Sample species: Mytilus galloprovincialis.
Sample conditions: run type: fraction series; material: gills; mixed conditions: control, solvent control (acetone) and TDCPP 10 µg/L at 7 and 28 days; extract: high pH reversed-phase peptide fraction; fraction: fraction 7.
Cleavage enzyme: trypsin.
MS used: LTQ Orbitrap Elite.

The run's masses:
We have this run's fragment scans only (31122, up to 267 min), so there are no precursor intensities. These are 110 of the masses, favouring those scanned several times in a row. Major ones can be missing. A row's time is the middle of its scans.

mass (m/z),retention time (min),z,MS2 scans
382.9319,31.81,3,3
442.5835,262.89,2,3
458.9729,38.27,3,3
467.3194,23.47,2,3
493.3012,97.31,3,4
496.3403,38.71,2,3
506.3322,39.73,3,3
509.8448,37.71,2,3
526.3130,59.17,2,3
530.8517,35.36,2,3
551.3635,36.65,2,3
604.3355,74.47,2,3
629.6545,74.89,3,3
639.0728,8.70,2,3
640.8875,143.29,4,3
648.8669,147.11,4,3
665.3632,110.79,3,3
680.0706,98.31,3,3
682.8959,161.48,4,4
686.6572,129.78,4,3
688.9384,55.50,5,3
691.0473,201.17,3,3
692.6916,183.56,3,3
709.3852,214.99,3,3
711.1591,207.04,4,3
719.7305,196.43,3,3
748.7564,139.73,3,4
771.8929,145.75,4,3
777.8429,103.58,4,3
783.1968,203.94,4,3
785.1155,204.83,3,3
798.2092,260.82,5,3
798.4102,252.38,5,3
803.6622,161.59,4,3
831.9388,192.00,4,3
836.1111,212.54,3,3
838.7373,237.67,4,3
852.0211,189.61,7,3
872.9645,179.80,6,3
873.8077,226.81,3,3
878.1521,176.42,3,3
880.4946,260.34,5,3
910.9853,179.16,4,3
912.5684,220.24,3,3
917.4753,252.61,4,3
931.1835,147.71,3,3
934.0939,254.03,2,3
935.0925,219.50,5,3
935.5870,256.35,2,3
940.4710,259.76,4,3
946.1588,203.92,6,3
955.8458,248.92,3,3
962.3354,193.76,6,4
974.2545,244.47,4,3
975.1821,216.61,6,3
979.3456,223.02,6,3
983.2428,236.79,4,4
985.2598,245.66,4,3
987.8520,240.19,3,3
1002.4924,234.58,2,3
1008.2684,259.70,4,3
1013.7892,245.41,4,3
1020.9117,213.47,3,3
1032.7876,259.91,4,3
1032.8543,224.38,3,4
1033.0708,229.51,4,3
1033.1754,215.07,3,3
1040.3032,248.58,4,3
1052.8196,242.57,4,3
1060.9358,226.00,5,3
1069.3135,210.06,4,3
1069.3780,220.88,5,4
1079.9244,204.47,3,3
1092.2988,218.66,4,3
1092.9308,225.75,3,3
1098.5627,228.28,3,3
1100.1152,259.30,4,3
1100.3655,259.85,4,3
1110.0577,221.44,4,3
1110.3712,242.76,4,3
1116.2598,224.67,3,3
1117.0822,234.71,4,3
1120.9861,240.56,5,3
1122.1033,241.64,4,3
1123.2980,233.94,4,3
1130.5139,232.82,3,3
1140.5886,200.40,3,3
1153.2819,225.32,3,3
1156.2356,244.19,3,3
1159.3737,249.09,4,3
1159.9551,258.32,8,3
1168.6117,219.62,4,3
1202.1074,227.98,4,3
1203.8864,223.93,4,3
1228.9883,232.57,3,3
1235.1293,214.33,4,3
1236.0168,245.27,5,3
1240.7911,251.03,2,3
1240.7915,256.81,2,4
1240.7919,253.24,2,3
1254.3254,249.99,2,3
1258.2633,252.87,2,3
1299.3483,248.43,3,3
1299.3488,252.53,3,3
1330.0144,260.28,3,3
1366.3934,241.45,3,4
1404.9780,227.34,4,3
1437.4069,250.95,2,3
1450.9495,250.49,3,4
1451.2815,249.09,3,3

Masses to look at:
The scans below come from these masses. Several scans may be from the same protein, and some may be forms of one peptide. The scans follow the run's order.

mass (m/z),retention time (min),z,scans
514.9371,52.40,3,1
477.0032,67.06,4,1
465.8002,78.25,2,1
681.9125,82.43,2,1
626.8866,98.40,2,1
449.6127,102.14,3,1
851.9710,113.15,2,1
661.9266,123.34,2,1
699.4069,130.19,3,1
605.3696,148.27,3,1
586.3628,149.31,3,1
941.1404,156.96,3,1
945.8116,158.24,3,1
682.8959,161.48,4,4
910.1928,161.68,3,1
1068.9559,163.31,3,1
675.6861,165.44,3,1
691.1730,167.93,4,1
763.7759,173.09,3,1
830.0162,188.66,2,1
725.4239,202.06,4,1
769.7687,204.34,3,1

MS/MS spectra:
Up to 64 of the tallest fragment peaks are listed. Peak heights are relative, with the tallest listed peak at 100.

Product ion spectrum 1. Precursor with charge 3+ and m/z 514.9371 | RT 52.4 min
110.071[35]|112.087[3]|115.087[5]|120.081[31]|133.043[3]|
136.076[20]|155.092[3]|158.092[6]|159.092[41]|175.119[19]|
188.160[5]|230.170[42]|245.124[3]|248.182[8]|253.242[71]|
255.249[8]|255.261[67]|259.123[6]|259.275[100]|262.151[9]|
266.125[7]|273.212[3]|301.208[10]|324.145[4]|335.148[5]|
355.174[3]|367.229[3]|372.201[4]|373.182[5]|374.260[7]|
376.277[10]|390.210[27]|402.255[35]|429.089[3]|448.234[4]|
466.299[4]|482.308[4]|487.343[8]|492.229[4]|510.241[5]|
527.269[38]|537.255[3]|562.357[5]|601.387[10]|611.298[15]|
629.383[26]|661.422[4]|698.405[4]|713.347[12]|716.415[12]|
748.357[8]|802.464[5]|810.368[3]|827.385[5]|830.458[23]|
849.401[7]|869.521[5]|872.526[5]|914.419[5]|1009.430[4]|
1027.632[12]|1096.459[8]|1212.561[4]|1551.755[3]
Explained peaks: 175.119 [y1 +R]; 262.151 [y2 +S]; 390.210 [y3 +Q]; 527.269 [y4 +H]; 713.347 [y5 +W]; 827.385 [y6 +N]; 914.419 [y7 +S]; 301.208 [b1 +[+229.1629]-A]; 402.255 [b2 +T]; 629.383 [b4 +LN]; 716.415 [b5 +S]; 830.458 [b6 +N]; 158.092 [y1-NH3]; 245.124 [y2-NH3]; 372.201 [y3-H2O]; 373.182 [y3-NH3]; 510.241 [y4-NH3]; 810.368 [y6-NH3]; 698.405 [b5-H2O]; 273.212 [a1]; 374.260 [a2]; 487.343 [a3]; 601.387 [a4]; 802.464 [a6]; 110.071 [imm. H]; 112.087 [imm. R-NH3]; 159.092 [imm. W]; 230.170 [whole tag]
Best candidate: [+229.1629]-ATLNSNWHQSR
Chance of being right: 0.99

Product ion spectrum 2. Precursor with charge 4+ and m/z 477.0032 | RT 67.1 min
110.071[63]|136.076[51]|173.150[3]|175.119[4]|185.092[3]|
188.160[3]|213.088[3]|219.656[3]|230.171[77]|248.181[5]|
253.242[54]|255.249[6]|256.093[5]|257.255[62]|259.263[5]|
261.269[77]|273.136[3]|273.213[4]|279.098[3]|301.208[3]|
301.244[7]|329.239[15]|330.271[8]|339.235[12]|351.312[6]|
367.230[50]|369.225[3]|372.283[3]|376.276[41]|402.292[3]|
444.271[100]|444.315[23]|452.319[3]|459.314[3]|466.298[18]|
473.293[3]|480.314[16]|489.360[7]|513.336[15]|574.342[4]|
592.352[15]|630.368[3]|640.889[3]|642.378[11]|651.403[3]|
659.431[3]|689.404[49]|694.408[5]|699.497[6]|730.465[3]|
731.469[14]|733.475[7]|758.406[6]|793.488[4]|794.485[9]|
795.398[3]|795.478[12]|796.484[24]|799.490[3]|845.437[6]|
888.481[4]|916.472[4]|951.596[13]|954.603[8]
Explained peaks: 376.276 [y1 +K[+229.1629]]; 592.352 [y3 +DT]; 689.404 [y4 +P]; 367.230 [b1 +[+229.1629]-H]; 480.314 [b2 +L]; 758.406 [b4 +YD]; 845.437 [b5 +S]; 916.472 [b6 +A]; 459.314 [y2-H2O]; 574.342 [y3-H2O]; 339.235 [a1]; 452.319 [a2]; 888.481 [a6]; 110.071 [imm. H]; 136.076 [imm. Y]; 230.171 [whole tag]
Best candidate: [+229.1629]-HLYDSAYHPDTK[+229.1629]
Chance of being right: 0.99

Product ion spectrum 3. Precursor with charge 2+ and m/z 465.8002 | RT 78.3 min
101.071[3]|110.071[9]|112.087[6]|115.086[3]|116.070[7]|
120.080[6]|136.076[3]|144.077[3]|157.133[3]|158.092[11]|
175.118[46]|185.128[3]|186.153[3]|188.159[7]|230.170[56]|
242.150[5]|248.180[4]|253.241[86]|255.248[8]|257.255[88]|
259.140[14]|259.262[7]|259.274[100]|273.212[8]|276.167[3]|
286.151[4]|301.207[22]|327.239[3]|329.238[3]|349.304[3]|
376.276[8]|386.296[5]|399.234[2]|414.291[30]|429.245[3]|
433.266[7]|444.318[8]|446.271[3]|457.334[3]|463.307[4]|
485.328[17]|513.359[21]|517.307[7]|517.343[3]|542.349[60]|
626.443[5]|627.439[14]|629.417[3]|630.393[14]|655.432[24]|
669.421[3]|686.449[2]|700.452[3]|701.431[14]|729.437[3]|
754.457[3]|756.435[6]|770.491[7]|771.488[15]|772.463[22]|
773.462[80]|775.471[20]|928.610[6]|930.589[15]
Explained peaks: 175.118 [y1 +R]; 276.167 [y2 +T]; 446.271 [y4 +GL]; 517.307 [y5 +A]; 630.393 [y6 +L]; 301.207 [b1 +[+229.1629]-A]; 414.291 [b2 +L]; 485.328 [b3 +A]; 542.349 [b4 +G]; 655.432 [b5 +L]; 158.092 [y1-NH3]; 259.140 [y2-NH3]; 429.245 [y4-NH3]; 273.212 [a1]; 386.296 [a2]; 457.334 [a3]; 627.439 [a5]; 930.589 [precursor]; 242.150 [int LAG]; 112.087 [imm. R-NH3]; 230.170 [whole tag]
Best candidate: [+229.1629]-ALAGLTR
Chance of being right: 0.85

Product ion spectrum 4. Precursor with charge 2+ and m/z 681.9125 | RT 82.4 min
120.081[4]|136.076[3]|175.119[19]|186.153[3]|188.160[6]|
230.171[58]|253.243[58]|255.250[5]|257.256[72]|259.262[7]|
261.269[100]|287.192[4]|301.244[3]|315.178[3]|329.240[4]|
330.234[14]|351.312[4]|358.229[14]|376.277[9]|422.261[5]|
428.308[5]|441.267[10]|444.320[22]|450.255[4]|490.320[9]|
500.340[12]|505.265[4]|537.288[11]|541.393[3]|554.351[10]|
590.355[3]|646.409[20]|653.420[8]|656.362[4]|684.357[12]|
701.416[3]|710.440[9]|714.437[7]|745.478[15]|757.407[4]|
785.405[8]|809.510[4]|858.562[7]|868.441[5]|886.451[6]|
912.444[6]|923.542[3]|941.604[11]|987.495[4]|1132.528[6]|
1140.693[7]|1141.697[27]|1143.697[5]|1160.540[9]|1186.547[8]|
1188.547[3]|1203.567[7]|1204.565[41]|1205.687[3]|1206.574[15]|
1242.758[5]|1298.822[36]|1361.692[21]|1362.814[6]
Explained peaks: 376.277 [y1 +K[+229.1629]]; 490.320 [y2 +N]; 646.409 [y4 +GV]; 745.478 [y5 +V]; 858.562 [y6 +I]; 358.229 [b1 +[+229.1629]-Q]; 505.265 [b2 +M[+15.9949]]; 941.604 [y7-CH4SO]; 441.267 [b2-CH4SO]; 554.351 [b3-CH4SO]; 653.420 [b4-CH4SO]; 710.440 [b5-CH4SO]; 757.407 [b5-NH3]; 809.510 [b6-CH4SO]; 330.234 [a1]; 590.355 [a3]; 1362.814 [precursor]; 230.171 [whole tag]
Best candidate: [+229.1629]-QM[+15.9949]IVGVNK[+229.1629]
Chance of being right: 0.90

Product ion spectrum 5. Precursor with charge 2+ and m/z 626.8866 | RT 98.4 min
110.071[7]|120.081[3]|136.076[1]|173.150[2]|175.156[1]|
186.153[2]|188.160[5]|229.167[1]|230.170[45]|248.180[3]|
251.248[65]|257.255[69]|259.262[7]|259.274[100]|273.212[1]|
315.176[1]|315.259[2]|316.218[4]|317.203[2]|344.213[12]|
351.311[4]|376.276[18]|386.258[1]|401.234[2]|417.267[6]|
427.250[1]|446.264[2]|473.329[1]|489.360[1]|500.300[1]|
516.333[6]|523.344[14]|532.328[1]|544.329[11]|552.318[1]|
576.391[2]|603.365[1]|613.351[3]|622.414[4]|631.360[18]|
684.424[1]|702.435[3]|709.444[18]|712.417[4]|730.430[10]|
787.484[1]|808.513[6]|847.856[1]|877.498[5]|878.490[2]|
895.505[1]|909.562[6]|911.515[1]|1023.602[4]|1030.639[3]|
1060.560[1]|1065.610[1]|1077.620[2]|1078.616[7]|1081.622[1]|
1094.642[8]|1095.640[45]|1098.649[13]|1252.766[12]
Explained peaks: 376.276 [y1 +K[+229.1629]]; 523.344 [y2 +F]; 622.414 [y3 +V]; 709.444 [y4 +S]; 808.513 [y5 +V]; 909.562 [y6 +T]; 344.213 [b1 +[+229.1629]-N]; 544.329 [b3 +TV]; 631.360 [b4 +S]; 730.430 [b5 +V]; 877.498 [b6 +F]; 427.250 [b2-H2O]; 613.351 [b4-H2O]; 712.417 [b5-H2O]; 316.218 [a1]; 417.267 [a2]; 516.333 [a3]; 603.365 [a4]; 702.435 [a5]; 1252.766 [precursor]; 120.081 [imm. F]; 230.170 [whole tag]
Best candidate: [+229.1629]-NTVSVFK[+229.1629]
Chance of being right: 0.99

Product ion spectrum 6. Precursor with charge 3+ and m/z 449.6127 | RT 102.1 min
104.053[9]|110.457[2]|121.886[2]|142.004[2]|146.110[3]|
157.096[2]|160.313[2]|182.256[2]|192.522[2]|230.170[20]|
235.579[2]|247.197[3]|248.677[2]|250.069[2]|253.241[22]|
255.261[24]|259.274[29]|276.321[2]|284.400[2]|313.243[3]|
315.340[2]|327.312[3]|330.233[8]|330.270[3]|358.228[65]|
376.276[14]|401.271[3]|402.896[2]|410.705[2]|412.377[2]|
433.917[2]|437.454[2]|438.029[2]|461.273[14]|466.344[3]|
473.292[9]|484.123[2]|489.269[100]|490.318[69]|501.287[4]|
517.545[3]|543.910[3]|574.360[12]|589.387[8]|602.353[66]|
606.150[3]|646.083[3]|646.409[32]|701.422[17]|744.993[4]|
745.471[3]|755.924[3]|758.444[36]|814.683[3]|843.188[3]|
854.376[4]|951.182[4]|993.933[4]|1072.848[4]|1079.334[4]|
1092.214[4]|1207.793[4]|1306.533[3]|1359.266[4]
Compared with scan 4, this peptide measures about 15.99 Da lighter. The peaks in common include that scan's b1, y1, y2, y4 and y5. Shifted by that mass: scan 4's b2 to 489.269.
Explained peaks: 376.276 [y1 +K[+229.1629]]; 490.318 [y2 +N]; 589.387 [y3 +V]; 646.409 [y4 +G]; 745.471 [y5 +V]; 358.228 [b1 +[+229.1629]-Q]; 489.269 [b2 +M]; 602.353 [b3 +I]; 701.422 [b4 +V]; 758.444 [b5 +G]; 473.292 [y2-NH3]; 330.233 [a1]; 461.273 [a2]; 574.360 [a3]; 157.096 [int VG]; 104.053 [imm. M]; 230.170 [whole tag]
Best candidate: [+229.1629]-QMIVGVNK[+229.1629]
Chance of being right: 0.99

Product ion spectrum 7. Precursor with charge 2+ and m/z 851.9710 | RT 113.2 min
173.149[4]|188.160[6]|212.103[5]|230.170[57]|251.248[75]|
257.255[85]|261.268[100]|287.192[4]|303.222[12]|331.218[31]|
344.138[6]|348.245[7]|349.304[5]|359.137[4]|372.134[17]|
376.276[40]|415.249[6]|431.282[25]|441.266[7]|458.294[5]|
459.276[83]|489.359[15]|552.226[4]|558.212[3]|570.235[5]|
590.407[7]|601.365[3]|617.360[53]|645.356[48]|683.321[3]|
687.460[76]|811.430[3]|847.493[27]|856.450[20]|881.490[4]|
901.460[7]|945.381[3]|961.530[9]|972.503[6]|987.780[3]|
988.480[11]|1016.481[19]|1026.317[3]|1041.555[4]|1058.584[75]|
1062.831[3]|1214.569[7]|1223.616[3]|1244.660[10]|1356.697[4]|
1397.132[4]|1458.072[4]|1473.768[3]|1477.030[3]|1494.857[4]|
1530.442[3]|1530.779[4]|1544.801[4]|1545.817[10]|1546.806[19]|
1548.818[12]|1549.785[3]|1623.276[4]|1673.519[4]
Explained peaks: 376.276 [y1 +K[+229.1629]]; 489.359 [y2 +I]; 590.407 [y3 +T]; 687.460 [y4 +P]; 847.493 [y5 +C[+57.0215]]; 961.530 [y6 +N]; 1058.584 [y7 +P]; 1244.660 [y8 +W]; 331.218 [b1 +[+229.1629]-T]; 459.276 [b2 +Q]; 645.356 [b3 +W]; 856.450 [b5 +PN]; 1016.481 [b6 +C[+57.0215]]; 1041.555 [y7-NH3]; 441.266 [b2-H2O]; 303.222 [a1]; 431.282 [a2]; 617.360 [a3]; 988.480 [a6]; 212.103 [int PN]; 359.137 [int C[+57.0215]PT]; 372.134 [int PNC[+57.0215]]; 558.212 [int WPNC[+57.0215]]; 570.235 [int PNC[+57.0215]PT]; 683.321 [int PNC[+57.0215]PTI]; 230.170 [whole tag]
Best candidate: [+229.1629]-TQWPNC[+57.0215]PTIK[+229.1629]
Chance of being right: 0.99

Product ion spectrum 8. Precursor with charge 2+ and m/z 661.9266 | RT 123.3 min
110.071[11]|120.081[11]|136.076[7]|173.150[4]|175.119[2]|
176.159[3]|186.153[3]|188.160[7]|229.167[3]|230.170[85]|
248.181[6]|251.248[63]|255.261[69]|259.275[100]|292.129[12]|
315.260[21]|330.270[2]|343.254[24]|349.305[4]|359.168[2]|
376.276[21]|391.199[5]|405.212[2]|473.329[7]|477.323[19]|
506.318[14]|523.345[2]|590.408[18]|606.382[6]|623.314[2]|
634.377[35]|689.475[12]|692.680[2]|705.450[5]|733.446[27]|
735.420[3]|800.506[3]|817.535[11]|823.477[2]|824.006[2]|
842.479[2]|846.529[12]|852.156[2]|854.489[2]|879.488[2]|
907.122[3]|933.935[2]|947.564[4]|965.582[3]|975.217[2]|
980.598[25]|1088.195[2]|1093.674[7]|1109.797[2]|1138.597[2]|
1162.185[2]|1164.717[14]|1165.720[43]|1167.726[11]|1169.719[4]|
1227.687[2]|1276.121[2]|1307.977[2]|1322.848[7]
Explained peaks: 376.276 [y1 +K[+229.1629]]; 477.323 [y2 +T]; 590.408 [y3 +I]; 689.475 [y4 +V]; 817.535 [y5 +Q]; 980.598 [y6 +Y]; 343.254 [b1 +[+229.1629]-I]; 506.318 [b2 +Y]; 634.377 [b3 +Q]; 733.446 [b4 +V]; 846.529 [b5 +I]; 800.506 [y5-NH3]; 315.260 [a1]; 606.382 [a3]; 705.450 [a4]; 1322.848 [precursor]; 391.199 [int YQV]; 136.076 [imm. Y]; 230.170 [whole tag]
Best candidate: [+229.1629]-IYQVITK[+229.1629]
Chance of being right: 0.99

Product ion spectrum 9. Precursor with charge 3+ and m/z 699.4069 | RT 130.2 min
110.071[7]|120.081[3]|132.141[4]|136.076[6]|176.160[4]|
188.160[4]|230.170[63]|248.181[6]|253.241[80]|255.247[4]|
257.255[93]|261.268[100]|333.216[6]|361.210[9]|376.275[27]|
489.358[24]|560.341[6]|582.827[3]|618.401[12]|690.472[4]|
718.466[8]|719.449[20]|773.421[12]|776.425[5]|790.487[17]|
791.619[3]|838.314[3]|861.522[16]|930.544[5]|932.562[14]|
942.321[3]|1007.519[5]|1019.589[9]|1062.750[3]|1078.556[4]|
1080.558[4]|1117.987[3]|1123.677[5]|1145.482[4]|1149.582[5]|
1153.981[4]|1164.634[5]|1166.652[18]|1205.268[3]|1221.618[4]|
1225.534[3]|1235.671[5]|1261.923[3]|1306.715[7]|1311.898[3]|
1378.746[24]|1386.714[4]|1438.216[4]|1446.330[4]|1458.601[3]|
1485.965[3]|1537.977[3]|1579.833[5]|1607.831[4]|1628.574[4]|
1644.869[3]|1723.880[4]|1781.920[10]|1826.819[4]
Explained peaks: 376.275 [y1 +K[+229.1629]]; 489.358 [y2 +L]; 618.401 [y3 +E]; 719.449 [y4 +T]; 790.487 [y5 +A]; 861.522 [y6 +A]; 932.562 [y7 +A]; 1019.589 [y8 +S]; 1166.652 [y9 +F]; 1378.746 [y11 +PD]; 361.210 [b1 +[+229.1629]-M]; 718.466 [b2 +K[+229.1629]]; 930.544 [b4 +PD]; 1164.634 [b6 +FS]; 582.827 [b6++]; 1235.671 [b7 +A]; 1306.715 [b8 +A]; 1607.831 [b11 +ATE]; 333.216 [a1]; 690.472 [a2]; 120.081 [imm. F]; 230.170 [whole tag]
Best candidate: [+229.1629]-MK[+229.1629]PDFSAAATELK[+229.1629]
Chance of being right: 0.99

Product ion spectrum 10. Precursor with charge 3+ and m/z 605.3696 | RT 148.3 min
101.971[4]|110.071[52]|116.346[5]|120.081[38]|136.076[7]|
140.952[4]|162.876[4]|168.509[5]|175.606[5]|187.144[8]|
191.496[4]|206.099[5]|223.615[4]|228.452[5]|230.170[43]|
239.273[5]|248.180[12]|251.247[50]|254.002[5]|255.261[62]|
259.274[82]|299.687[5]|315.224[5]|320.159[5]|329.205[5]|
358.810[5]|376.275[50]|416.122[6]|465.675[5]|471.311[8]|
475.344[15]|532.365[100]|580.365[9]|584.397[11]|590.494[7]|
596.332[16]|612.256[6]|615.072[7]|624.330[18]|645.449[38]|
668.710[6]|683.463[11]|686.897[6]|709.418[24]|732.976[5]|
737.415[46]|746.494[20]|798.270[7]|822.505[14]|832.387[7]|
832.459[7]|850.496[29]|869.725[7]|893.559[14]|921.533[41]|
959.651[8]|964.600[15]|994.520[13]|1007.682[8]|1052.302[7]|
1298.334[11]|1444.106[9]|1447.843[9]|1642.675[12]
Explained peaks: 376.275 [y1 +K[+229.1629]]; 475.344 [y2 +V]; 532.365 [y3 +G]; 645.449 [y4 +L]; 746.494 [y5 +T]; 893.559 [y6 +F]; 964.600 [y7 +A]; 624.330 [b3 +[+229.1629]-EH[+57.0215]A]; 737.415 [b4 +L]; 850.496 [b5 +L]; 921.533 [b6 +A]; 596.332 [a3]; 709.418 [a4]; 822.505 [a5]; 320.159 [int AFT]; 110.071 [imm. H]; 120.081 [imm. F]; 230.170 [whole tag]
Best candidate: [+229.1629]-EH[+57.0215]ALLAFTLGVK[+229.1629]
Chance of being right: 0.70

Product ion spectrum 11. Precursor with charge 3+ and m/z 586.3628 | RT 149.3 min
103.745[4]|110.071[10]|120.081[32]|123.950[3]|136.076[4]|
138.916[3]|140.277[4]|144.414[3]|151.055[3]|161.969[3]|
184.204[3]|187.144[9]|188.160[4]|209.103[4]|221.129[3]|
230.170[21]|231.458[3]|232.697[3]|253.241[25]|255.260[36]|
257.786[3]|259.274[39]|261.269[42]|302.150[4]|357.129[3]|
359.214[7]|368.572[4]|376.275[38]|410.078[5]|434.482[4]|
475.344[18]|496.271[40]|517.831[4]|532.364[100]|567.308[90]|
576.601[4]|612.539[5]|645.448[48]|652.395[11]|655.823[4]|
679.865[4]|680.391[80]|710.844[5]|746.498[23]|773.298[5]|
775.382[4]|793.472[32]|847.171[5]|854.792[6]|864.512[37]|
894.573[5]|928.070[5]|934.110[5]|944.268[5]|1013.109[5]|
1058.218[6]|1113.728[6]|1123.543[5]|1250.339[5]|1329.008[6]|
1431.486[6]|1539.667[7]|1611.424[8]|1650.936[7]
Explained peaks: 376.275 [y1 +K[+229.1629]]; 475.344 [y2 +V]; 532.364 [y3 +G]; 645.448 [y4 +L]; 746.498 [y5 +T]; 359.214 [b1 +[+229.1629]-E]; 496.271 [b2 +H]; 567.308 [b3 +A]; 680.391 [b4 +L]; 793.472 [b5 +L]; 864.512 [b6 +A]; 652.395 [a4]; 209.103 [int HA]; 110.071 [imm. H]; 120.081 [imm. F]; 230.170 [whole tag]
Best candidate: [+229.1629]-EHALLAFTLGVK[+229.1629]
Chance of being right: 0.99

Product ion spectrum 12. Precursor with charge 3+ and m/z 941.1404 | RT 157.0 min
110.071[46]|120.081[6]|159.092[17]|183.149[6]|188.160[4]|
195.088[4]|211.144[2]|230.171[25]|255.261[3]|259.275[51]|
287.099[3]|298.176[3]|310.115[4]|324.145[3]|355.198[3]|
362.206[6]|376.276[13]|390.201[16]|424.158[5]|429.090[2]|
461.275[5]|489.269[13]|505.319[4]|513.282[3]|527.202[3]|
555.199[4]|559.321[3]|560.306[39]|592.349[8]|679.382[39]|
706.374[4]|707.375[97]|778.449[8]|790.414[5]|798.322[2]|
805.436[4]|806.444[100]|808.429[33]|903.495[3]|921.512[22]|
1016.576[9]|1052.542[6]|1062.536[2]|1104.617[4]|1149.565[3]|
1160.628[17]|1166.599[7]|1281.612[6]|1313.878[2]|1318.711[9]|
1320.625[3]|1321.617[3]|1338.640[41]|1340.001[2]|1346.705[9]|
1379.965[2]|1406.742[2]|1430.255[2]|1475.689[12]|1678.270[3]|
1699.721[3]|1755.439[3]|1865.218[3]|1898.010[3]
Explained peaks: 376.276 [y1 +K[+229.1629]]; 505.319 [y2 +E]; 592.349 [y3 +S]; 679.382 [y4 +S]; 808.429 [y5 +E]; 921.512 [y6 +I]; 1052.542 [y7 +M]; 1166.599 [y8 +N]; 1281.612 [y9 +D]; 1338.640 [y10 +G]; 1475.689 [y11 +H]; 390.201 [b1 +[+229.1629]-C[+57.0215]]; 489.269 [b2 +V]; 560.306 [b3 +A]; 707.375 [b4 +F]; 806.444 [b5 +V]; 903.495 [b6 +P]; 1016.576 [b7 +I]; 1160.628 [b9 +SG]; 1346.705 [b10 +W]; 790.414 [y5-H2O]; 1149.565 [y8-NH3]; 1320.625 [y10-H2O]; 1321.617 [y10-NH3]; 362.206 [a1]; 461.275 [a2]; 778.449 [a5]; 1318.711 [a10]; 183.149 [int PI-CO]; 195.088 [int HG]; 211.144 [int PI]; 287.099 [int GDN]; 298.176 [int PIS]; 310.115 [int HGD]; 324.145 [int WH]; 355.198 [int PISG]; 424.158 [int HGDN]; 110.071 [imm. H]; 120.081 [imm. F]; 159.092 [imm. W]; 230.171 [whole tag]
Best candidate: [+229.1629]-C[+57.0215]VAFVPISGWHGDNMIESSEK[+229.1629]
Chance of being right: 0.99

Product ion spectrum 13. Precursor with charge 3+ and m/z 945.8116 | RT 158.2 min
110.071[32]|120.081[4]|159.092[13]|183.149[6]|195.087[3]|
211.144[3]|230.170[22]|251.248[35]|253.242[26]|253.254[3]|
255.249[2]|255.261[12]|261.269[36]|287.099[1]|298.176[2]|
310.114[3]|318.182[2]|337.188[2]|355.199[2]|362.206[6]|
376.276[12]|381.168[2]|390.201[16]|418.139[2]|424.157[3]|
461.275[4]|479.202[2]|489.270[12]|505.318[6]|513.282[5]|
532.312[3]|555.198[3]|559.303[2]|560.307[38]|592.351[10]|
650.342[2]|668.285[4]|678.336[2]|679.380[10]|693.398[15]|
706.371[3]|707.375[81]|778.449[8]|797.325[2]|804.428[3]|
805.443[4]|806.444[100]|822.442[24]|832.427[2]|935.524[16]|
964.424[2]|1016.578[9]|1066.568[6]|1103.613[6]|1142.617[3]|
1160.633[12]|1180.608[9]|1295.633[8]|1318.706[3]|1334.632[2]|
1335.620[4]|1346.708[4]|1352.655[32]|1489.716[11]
Compared with scan 12, this peptide measures about 14.01 Da heavier. Shared peaks include that scan's b5, b7, b9, b10, y1, y2, y3 and y4. Moved by the same mass: that scan's y5 to 822.442, y6 to 935.524, y7 to 1066.568, y8 to 1180.608, y9 to 1295.633.
Explained peaks: 376.276 [y1 +K[+229.1629]]; 505.318 [y2 +E]; 592.351 [y3 +S]; 679.380 [y4 +S]; 822.442 [y5 +E[+14.0157]]; 935.524 [y6 +I]; 1066.568 [y7 +M]; 1180.608 [y8 +N]; 1295.633 [y9 +D]; 1352.655 [y10 +G]; 1489.716 [y11 +H]; 390.201 [b1 +[+229.1629]-C[+57.0215]]; 489.270 [b2 +V]; 560.307 [b3 +A]; 707.375 [b4 +F]; 806.444 [b5 +V]; 1016.578 [b7 +PI]; 1103.613 [b8 +S]; 1160.633 [b9 +G]; 1346.708 [b10 +W]; 804.428 [y5-H2O]; 1335.620 [y10-NH3]; 1142.617 [b9-H2O]; 362.206 [a1]; 461.275 [a2]; 532.312 [a3]; 778.449 [a5]; 183.149 [int PI-CO]; 195.087 [int HG]; 211.144 [int PI]; 287.099 [int GDN]; 298.176 [int PIS]; 310.114 [int HGD]; 318.182 [int VAF]; 355.199 [int PISG]; 381.168 [int GWH]; 418.139 [int GDNM]; 424.157 [int HGDN]; 678.336 [int PISGWH]; 110.071 [imm. H]; 120.081 [imm. F]; 159.092 [imm. W]; 230.170 [whole tag]
Best candidate: [+229.1629]-C[+57.0215]VAFVPISGWHGDNMIE[+14.0157]SSEK[+229.1629]
Chance of being right: 0.85

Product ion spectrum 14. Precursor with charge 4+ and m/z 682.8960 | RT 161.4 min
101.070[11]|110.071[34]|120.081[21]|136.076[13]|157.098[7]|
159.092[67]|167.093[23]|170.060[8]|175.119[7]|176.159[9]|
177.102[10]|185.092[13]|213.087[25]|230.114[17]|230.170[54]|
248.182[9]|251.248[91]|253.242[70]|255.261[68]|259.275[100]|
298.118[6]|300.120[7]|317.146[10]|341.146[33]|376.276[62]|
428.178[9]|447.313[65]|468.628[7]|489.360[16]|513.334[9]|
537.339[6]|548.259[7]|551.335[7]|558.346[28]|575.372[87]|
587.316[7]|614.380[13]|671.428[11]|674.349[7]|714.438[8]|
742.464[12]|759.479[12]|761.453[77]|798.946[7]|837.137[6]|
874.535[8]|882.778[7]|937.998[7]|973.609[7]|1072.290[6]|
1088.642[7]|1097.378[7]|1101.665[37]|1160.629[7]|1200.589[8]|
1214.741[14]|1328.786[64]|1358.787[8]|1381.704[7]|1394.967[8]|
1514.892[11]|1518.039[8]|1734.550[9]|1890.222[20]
Explained peaks: 376.276 [y1 +K[+229.1629]]; 447.313 [y2 +A]; 575.372 [y3 +Q]; 761.453 [y4 +W]; 874.535 [y5 +L]; 759.479 [b3 +[+229.1629]-K[+229.1629]GD]; 973.609 [b5 +TL]; 1101.665 [b7 +GA]; 551.335 [b7++]; 1214.741 [b8 +L]; 1328.786 [b9 +N]; 714.438 [b10++ +V]; 1514.892 [b11 +S]; 558.346 [y3-NH3]; 300.120 [int SPD]; 341.146 [int PDQ]; 428.178 [int SPDQ]; 101.070 [imm. Q]; 159.092 [imm. W]; 230.170 [whole tag]
Best candidate: [+229.1629]-K[+229.1629]GDTLGALNVSPDQLWQAK[+229.1629]
Chance of being right: 0.99

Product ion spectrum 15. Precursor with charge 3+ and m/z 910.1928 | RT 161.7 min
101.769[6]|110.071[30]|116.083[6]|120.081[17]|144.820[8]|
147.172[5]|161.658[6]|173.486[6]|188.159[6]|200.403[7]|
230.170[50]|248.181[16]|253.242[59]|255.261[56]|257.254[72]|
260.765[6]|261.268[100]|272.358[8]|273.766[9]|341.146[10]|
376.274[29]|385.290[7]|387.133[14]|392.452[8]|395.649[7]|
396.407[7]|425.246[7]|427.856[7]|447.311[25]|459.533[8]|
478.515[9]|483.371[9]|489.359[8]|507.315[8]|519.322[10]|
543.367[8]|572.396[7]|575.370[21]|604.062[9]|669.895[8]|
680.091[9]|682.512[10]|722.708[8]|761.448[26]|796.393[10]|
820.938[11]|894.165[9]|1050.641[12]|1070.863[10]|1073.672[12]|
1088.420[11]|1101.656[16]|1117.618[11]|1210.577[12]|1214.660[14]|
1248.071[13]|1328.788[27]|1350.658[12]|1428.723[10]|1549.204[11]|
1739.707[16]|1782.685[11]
The same neutral mass as scan 14, in a different charge state and at about the same time. Recurring here: that scan's b7, b9, y1, y2, y3 and y4.
Explained peaks: 376.274 [y1 +K[+229.1629]]; 447.311 [y2 +A]; 575.370 [y3 +Q]; 761.448 [y4 +W]; 1117.618 [y7 +DQL]; 1214.660 [y8 +P]; 1101.656 [b7]; 1328.788 [b9 +LN]; 1073.672 [a7]; 230.170 [whole tag]
Best candidate: [+229.1629]-K[+229.1629]GDTLGALNVSPDQLWQAK[+229.1629]
Chance of being right: 0.90

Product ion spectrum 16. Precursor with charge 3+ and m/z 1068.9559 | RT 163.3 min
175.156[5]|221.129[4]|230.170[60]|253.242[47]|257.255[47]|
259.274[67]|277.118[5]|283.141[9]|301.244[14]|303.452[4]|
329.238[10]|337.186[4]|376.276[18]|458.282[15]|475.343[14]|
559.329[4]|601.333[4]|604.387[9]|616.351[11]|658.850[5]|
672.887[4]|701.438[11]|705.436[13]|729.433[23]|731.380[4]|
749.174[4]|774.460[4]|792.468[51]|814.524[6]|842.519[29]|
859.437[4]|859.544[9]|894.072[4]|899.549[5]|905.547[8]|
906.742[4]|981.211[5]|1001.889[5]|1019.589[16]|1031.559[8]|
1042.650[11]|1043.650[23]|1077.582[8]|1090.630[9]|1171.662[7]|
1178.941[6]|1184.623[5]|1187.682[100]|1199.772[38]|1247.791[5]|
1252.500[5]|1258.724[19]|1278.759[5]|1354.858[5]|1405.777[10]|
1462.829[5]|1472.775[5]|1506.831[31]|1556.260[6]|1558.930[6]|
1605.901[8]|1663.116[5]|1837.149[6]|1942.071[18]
Explained peaks: 376.276 [y1 +K[+229.1629]]; 475.343 [y2 +V]; 604.387 [y3 +E]; 705.436 [y4 +T]; 792.468 [y5 +S]; 905.547 [y6 +I]; 1019.589 [y7 +N]; 1090.630 [y8 +A]; 1187.682 [y9 +P]; 1258.724 [y10 +A]; 1405.777 [y11 +F]; 1506.831 [y12 +T]; 1605.901 [y13 +V]; 329.238 [b1 +[+229.1629]-V]; 458.282 [b2 +E]; 559.329 [b3 +T]; 616.351 [b4 +G]; 729.433 [b5 +I]; 842.519 [b6 +I]; 1199.772 [b7 +K[+229.1629]]; 774.460 [y5-H2O]; 1942.071 [y17-CH4SO]; 301.244 [a1]; 701.438 [a5]; 814.524 [a6]; 283.141 [int PAN]; 230.170 [whole tag]
Best candidate: [+229.1629]-VETGIIK[+229.1629]PGM[+15.9949]VVTFAPANISTEVK[+229.1629]
Chance of being right: 0.98

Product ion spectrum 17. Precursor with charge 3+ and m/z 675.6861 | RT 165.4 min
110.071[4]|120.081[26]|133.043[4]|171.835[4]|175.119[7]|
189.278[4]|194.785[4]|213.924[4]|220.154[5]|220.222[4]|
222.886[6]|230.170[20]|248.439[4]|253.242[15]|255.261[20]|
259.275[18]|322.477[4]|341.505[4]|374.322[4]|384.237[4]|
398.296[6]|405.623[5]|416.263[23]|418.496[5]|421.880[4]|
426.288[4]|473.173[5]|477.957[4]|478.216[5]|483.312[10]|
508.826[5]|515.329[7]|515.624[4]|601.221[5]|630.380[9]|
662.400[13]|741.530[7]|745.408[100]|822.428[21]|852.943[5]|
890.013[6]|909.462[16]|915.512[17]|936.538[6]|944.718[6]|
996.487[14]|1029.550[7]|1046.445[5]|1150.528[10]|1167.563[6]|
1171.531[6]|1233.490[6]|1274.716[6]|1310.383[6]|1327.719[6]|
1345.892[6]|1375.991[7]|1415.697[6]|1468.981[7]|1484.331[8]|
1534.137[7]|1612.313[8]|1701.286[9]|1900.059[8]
Explained peaks: 175.119 [y1 +R]; 416.263 [y4 +AVA]; 515.329 [y5 +V]; 662.400 [y6 +F]; 822.428 [y7 +C[+57.0215]]; 909.462 [y8 +S]; 996.487 [y9 +S]; 1167.563 [y11 +GN]; 426.288 [b2 +[+229.1629]-PV]; 483.312 [b3 +G]; 630.380 [b4 +F]; 745.408 [b5 +D]; 915.512 [b7 +IG]; 1029.550 [b8 +N]; 1150.528 [y11-NH3]; 398.296 [a2]; 120.081 [imm. F]; 133.043 [imm. C(cam)]; 230.170 [whole tag]
Best candidate: [+229.1629]-PVGFDIGNSSC[+57.0215]FVAVAR
Chance of being right: 0.99

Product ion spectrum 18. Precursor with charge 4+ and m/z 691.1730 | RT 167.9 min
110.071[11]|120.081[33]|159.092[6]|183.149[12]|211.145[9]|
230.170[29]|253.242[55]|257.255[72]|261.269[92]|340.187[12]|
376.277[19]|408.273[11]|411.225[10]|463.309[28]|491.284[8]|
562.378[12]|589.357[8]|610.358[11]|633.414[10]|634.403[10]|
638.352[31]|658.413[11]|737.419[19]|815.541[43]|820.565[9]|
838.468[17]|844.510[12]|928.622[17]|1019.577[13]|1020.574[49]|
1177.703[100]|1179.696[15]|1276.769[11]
Explained peaks: 376.277 [y1 +K[+229.1629]]; 820.565 [y3 +SK[+229.1629]]; 1177.703 [y6 +PEM]; 589.357 [y6++]; 1276.769 [y7 +V]; 815.541 [b3 +[+229.1629]-K[+229.1629]ID]; 408.273 [b3++]; 928.622 [b4 +L]; 634.403 [b7++ +PIE]; 340.187 [int PIE]; 411.225 [int PIEA]; 120.081 [imm. F]; 230.170 [whole tag]
Best candidate: [+229.1629]-K[+229.1629]IDLPIEAFVPEMSK[+229.1629]K[+229.1629]
Chance of being right: 0.90

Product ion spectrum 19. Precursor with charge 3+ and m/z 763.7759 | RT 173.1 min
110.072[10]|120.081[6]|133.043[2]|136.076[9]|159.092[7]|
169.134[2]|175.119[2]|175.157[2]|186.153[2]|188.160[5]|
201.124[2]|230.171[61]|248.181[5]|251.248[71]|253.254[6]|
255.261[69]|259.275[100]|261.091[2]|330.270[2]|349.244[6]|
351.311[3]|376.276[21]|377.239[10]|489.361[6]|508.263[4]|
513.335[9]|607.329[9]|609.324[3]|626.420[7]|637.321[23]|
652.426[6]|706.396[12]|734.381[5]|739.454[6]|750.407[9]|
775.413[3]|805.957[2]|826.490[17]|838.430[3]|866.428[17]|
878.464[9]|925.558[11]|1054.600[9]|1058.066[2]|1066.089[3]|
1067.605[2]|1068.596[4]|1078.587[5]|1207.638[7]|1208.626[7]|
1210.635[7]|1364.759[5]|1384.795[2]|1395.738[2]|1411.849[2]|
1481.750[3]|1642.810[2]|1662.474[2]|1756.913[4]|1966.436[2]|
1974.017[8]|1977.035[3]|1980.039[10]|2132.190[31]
Explained peaks: 376.276 [y1 +K[+229.1629]]; 489.361 [y2 +L]; 652.426 [y3 +Y]; 739.454 [y4 +S]; 826.490 [y5 +S]; 925.558 [y6 +V]; 1054.600 [y7 +E]; 1411.849 [y8 +K[+229.1629]]; 377.239 [b1 +[+229.1629]-F]; 637.321 [b3 +ME]; 750.407 [b4 +I]; 878.464 [b5 +Q]; 1364.759 [b7 +K[+229.1629]E]; 349.244 [a1]; 609.324 [a3]; 120.081 [imm. F]; 136.076 [imm. Y]; 230.171 [whole tag]
Best candidate: [+229.1629]-FMEIQK[+229.1629]EVSSYLK[+229.1629]
Chance of being right: 0.99

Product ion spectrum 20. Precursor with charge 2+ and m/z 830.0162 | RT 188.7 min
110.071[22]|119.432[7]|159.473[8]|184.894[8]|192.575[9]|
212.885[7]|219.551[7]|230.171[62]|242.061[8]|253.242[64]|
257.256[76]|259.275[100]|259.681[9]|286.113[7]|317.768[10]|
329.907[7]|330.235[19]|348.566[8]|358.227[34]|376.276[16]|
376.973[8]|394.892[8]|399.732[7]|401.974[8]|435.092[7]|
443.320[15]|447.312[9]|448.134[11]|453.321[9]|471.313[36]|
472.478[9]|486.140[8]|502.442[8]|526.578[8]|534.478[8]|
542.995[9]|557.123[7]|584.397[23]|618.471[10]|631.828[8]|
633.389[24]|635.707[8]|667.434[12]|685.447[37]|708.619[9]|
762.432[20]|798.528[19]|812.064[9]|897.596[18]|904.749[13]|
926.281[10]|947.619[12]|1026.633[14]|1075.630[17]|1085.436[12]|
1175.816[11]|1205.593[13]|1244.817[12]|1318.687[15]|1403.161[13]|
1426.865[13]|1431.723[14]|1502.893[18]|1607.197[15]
Explained peaks: 376.276 [y1 +K[+229.1629]]; 447.312 [y2 +A]; 633.389 [y3 +W]; 762.432 [y4 +E]; 1075.630 [y7 +TLV]; 358.227 [b1 +[+229.1629]-Q]; 471.313 [b2 +L]; 584.397 [b3 +I]; 685.447 [b4 +T]; 798.528 [b5 +L]; 897.596 [b6 +V]; 1026.633 [b7 +E]; 667.434 [b4-H2O]; 330.235 [a1]; 443.320 [a2]; 230.171 [whole tag]
Best candidate: [+229.1629]-QLITLVEWAK[+229.1629]
Chance of being right: 0.99

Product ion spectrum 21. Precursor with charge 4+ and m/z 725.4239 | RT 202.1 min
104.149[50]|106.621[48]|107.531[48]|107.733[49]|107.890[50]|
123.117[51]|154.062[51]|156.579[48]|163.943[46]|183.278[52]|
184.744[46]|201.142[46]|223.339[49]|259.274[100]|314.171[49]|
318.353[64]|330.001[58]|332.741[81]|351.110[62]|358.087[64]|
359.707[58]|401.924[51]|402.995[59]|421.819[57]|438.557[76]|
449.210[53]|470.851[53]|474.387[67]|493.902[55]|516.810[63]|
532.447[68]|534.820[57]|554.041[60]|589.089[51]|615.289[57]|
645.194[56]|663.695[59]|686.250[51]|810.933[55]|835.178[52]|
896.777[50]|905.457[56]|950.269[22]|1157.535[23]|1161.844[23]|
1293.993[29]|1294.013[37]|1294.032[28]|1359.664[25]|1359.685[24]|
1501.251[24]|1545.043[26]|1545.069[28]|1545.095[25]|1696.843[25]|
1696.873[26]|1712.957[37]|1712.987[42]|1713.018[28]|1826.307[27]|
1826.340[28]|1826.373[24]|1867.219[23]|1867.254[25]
Explained peaks: no assignments
Best candidate: no peptide assigned

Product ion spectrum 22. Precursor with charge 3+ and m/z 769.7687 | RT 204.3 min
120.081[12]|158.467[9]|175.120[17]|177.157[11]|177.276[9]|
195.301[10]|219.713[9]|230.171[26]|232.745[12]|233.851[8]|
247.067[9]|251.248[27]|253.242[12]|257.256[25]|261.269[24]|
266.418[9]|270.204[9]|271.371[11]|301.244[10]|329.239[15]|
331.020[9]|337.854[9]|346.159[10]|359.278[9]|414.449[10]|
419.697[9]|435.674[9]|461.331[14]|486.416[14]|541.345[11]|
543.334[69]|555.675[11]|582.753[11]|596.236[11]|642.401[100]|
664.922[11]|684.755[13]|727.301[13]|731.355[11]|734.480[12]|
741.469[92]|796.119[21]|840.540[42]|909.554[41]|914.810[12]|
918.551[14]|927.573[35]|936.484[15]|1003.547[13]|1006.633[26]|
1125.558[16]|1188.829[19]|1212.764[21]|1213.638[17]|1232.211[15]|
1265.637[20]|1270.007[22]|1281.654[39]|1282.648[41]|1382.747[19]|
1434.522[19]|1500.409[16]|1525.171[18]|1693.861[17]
Explained peaks: 175.120 [y1 +R]; 936.484 [y7]; 1281.654 [y10 +PTF]; 329.239 [b1 +[+229.1629]-V]; 543.334 [b3 +VD]; 642.401 [b4 +V]; 741.469 [b5 +V]; 840.540 [b6 +V]; 927.573 [b7 +S]; 909.554 [b7-H2O]; 301.244 [a1]; 120.081 [imm. F]; 230.171 [whole tag]; 1282.648 [y10 M+1]
Best candidate: [+229.1629]-VVDVVVSVPTFFTDIERR
Chance of being right: 0.99

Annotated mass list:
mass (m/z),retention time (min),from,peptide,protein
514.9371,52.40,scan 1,[+229.1629]-ATLNSNWHQSR,Uncharacterized protein (A0A8B6G9Y3)
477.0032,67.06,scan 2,[+229.1629]-HLYDSAYHPDTK[+229.1629],Uncharacterized protein (A0A8B6FVL8)
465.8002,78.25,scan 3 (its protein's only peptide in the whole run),[+229.1629]-ALAGLTR,Acyl-CoA dehydrogenase family member 10 (A0A8B6GBP5) (rests on one peptide)
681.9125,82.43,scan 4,[+229.1629]-QM[+15.9949]IVGVNK[+229.1629],EF1-alpha
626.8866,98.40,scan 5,[+229.1629]-NTVSVFK[+229.1629],Heat shock 70kDa protein 4 (A0A8B6HQH7)
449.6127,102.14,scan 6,[+229.1629]-QMIVGVNK[+229.1629],EF1-alpha
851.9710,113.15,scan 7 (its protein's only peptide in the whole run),[+229.1629]-TQWPNC[+57.0215]PTIK[+229.1629],Cathepsin B-like cysteine proteinase (A0A8B6DHE3) (rests on one peptide)
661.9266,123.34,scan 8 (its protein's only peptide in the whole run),[+229.1629]-IYQVITK[+229.1629],Serine/threonine-protein kinase RIO1 (A0A8B6ETL5) (rests on one peptide)
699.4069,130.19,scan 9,[+229.1629]-MK[+229.1629]PDFSAAATELK[+229.1629],"Protein disulfide isomerase family A, member 5 (A0A8B6DHP6)"
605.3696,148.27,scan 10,[+229.1629]-EH[+57.0215]ALLAFTLGVK[+229.1629] (uncertain),"EF1-alpha, if the peptide is right"
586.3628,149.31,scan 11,[+229.1629]-EHALLAFTLGVK[+229.1629],EF1-alpha
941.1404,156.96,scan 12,[+229.1629]-C[+57.0215]VAFVPISGWHGDNMIESSEK[+229.1629],EF1-alpha
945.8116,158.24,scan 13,[+229.1629]-C[+57.0215]VAFVPISGWHGDNMIE[+14.0157]SSEK[+229.1629],EF1-alpha
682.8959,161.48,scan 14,[+229.1629]-K[+229.1629]GDTLGALNVSPDQLWQAK[+229.1629],Uncharacterized protein (A0A8B6FVL8)
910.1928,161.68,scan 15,[+229.1629]-K[+229.1629]GDTLGALNVSPDQLWQAK[+229.1629],Uncharacterized protein (A0A8B6FVL8)
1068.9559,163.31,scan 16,[+229.1629]-VETGIIK[+229.1629]PGM[+15.9949]VVTFAPANISTEVK[+229.1629],EF1-alpha
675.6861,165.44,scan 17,[+229.1629]-PVGFDIGNSSC[+57.0215]FVAVAR,Heat shock 70kDa protein 4 (A0A8B6HQH7)
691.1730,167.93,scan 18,[+229.1629]-K[+229.1629]IDLPIEAFVPEMSK[+229.1629]K[+229.1629],Heat shock 70kDa protein 4 (A0A8B6HQH7)
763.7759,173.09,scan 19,[+229.1629]-FMEIQK[+229.1629]EVSSYLK[+229.1629],EF1-alpha
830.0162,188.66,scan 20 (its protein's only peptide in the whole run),[+229.1629]-QLITLVEWAK[+229.1629],Retinoid X receptor alpha (A0A8B6BRQ6) (rests on one peptide)
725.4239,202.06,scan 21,no label,-
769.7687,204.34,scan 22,[+229.1629]-VVDVVVSVPTFFTDIERR,Heat shock 70kDa protein 4 (A0A8B6HQH7)

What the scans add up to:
- Scans 2, 14 and 15: 2 peptides of Uncharacterized protein (MGAL_10B058650, A0A8B6FVL8). These scans cover residues 54-84 of its 155 residues.
- Scans 4, 6, 11, 12, 13, 16 and 19: 5 peptides of Elongation factor 1-alpha (EF1-alpha, Q6BD10). These scans cover residues 135-154, 167-179, 187-207 and 267-290 of its 462 residues. Scan 10 may belong here too.
- Scans 5, 17, 18 and 22: 4 peptides of Heat shock 70kDa protein 4 (MGAL_10B001456, A0A8B6HQH7). These scans cover residues 2-18, 61-67, 138-155 and 586-601 of its 652 residues.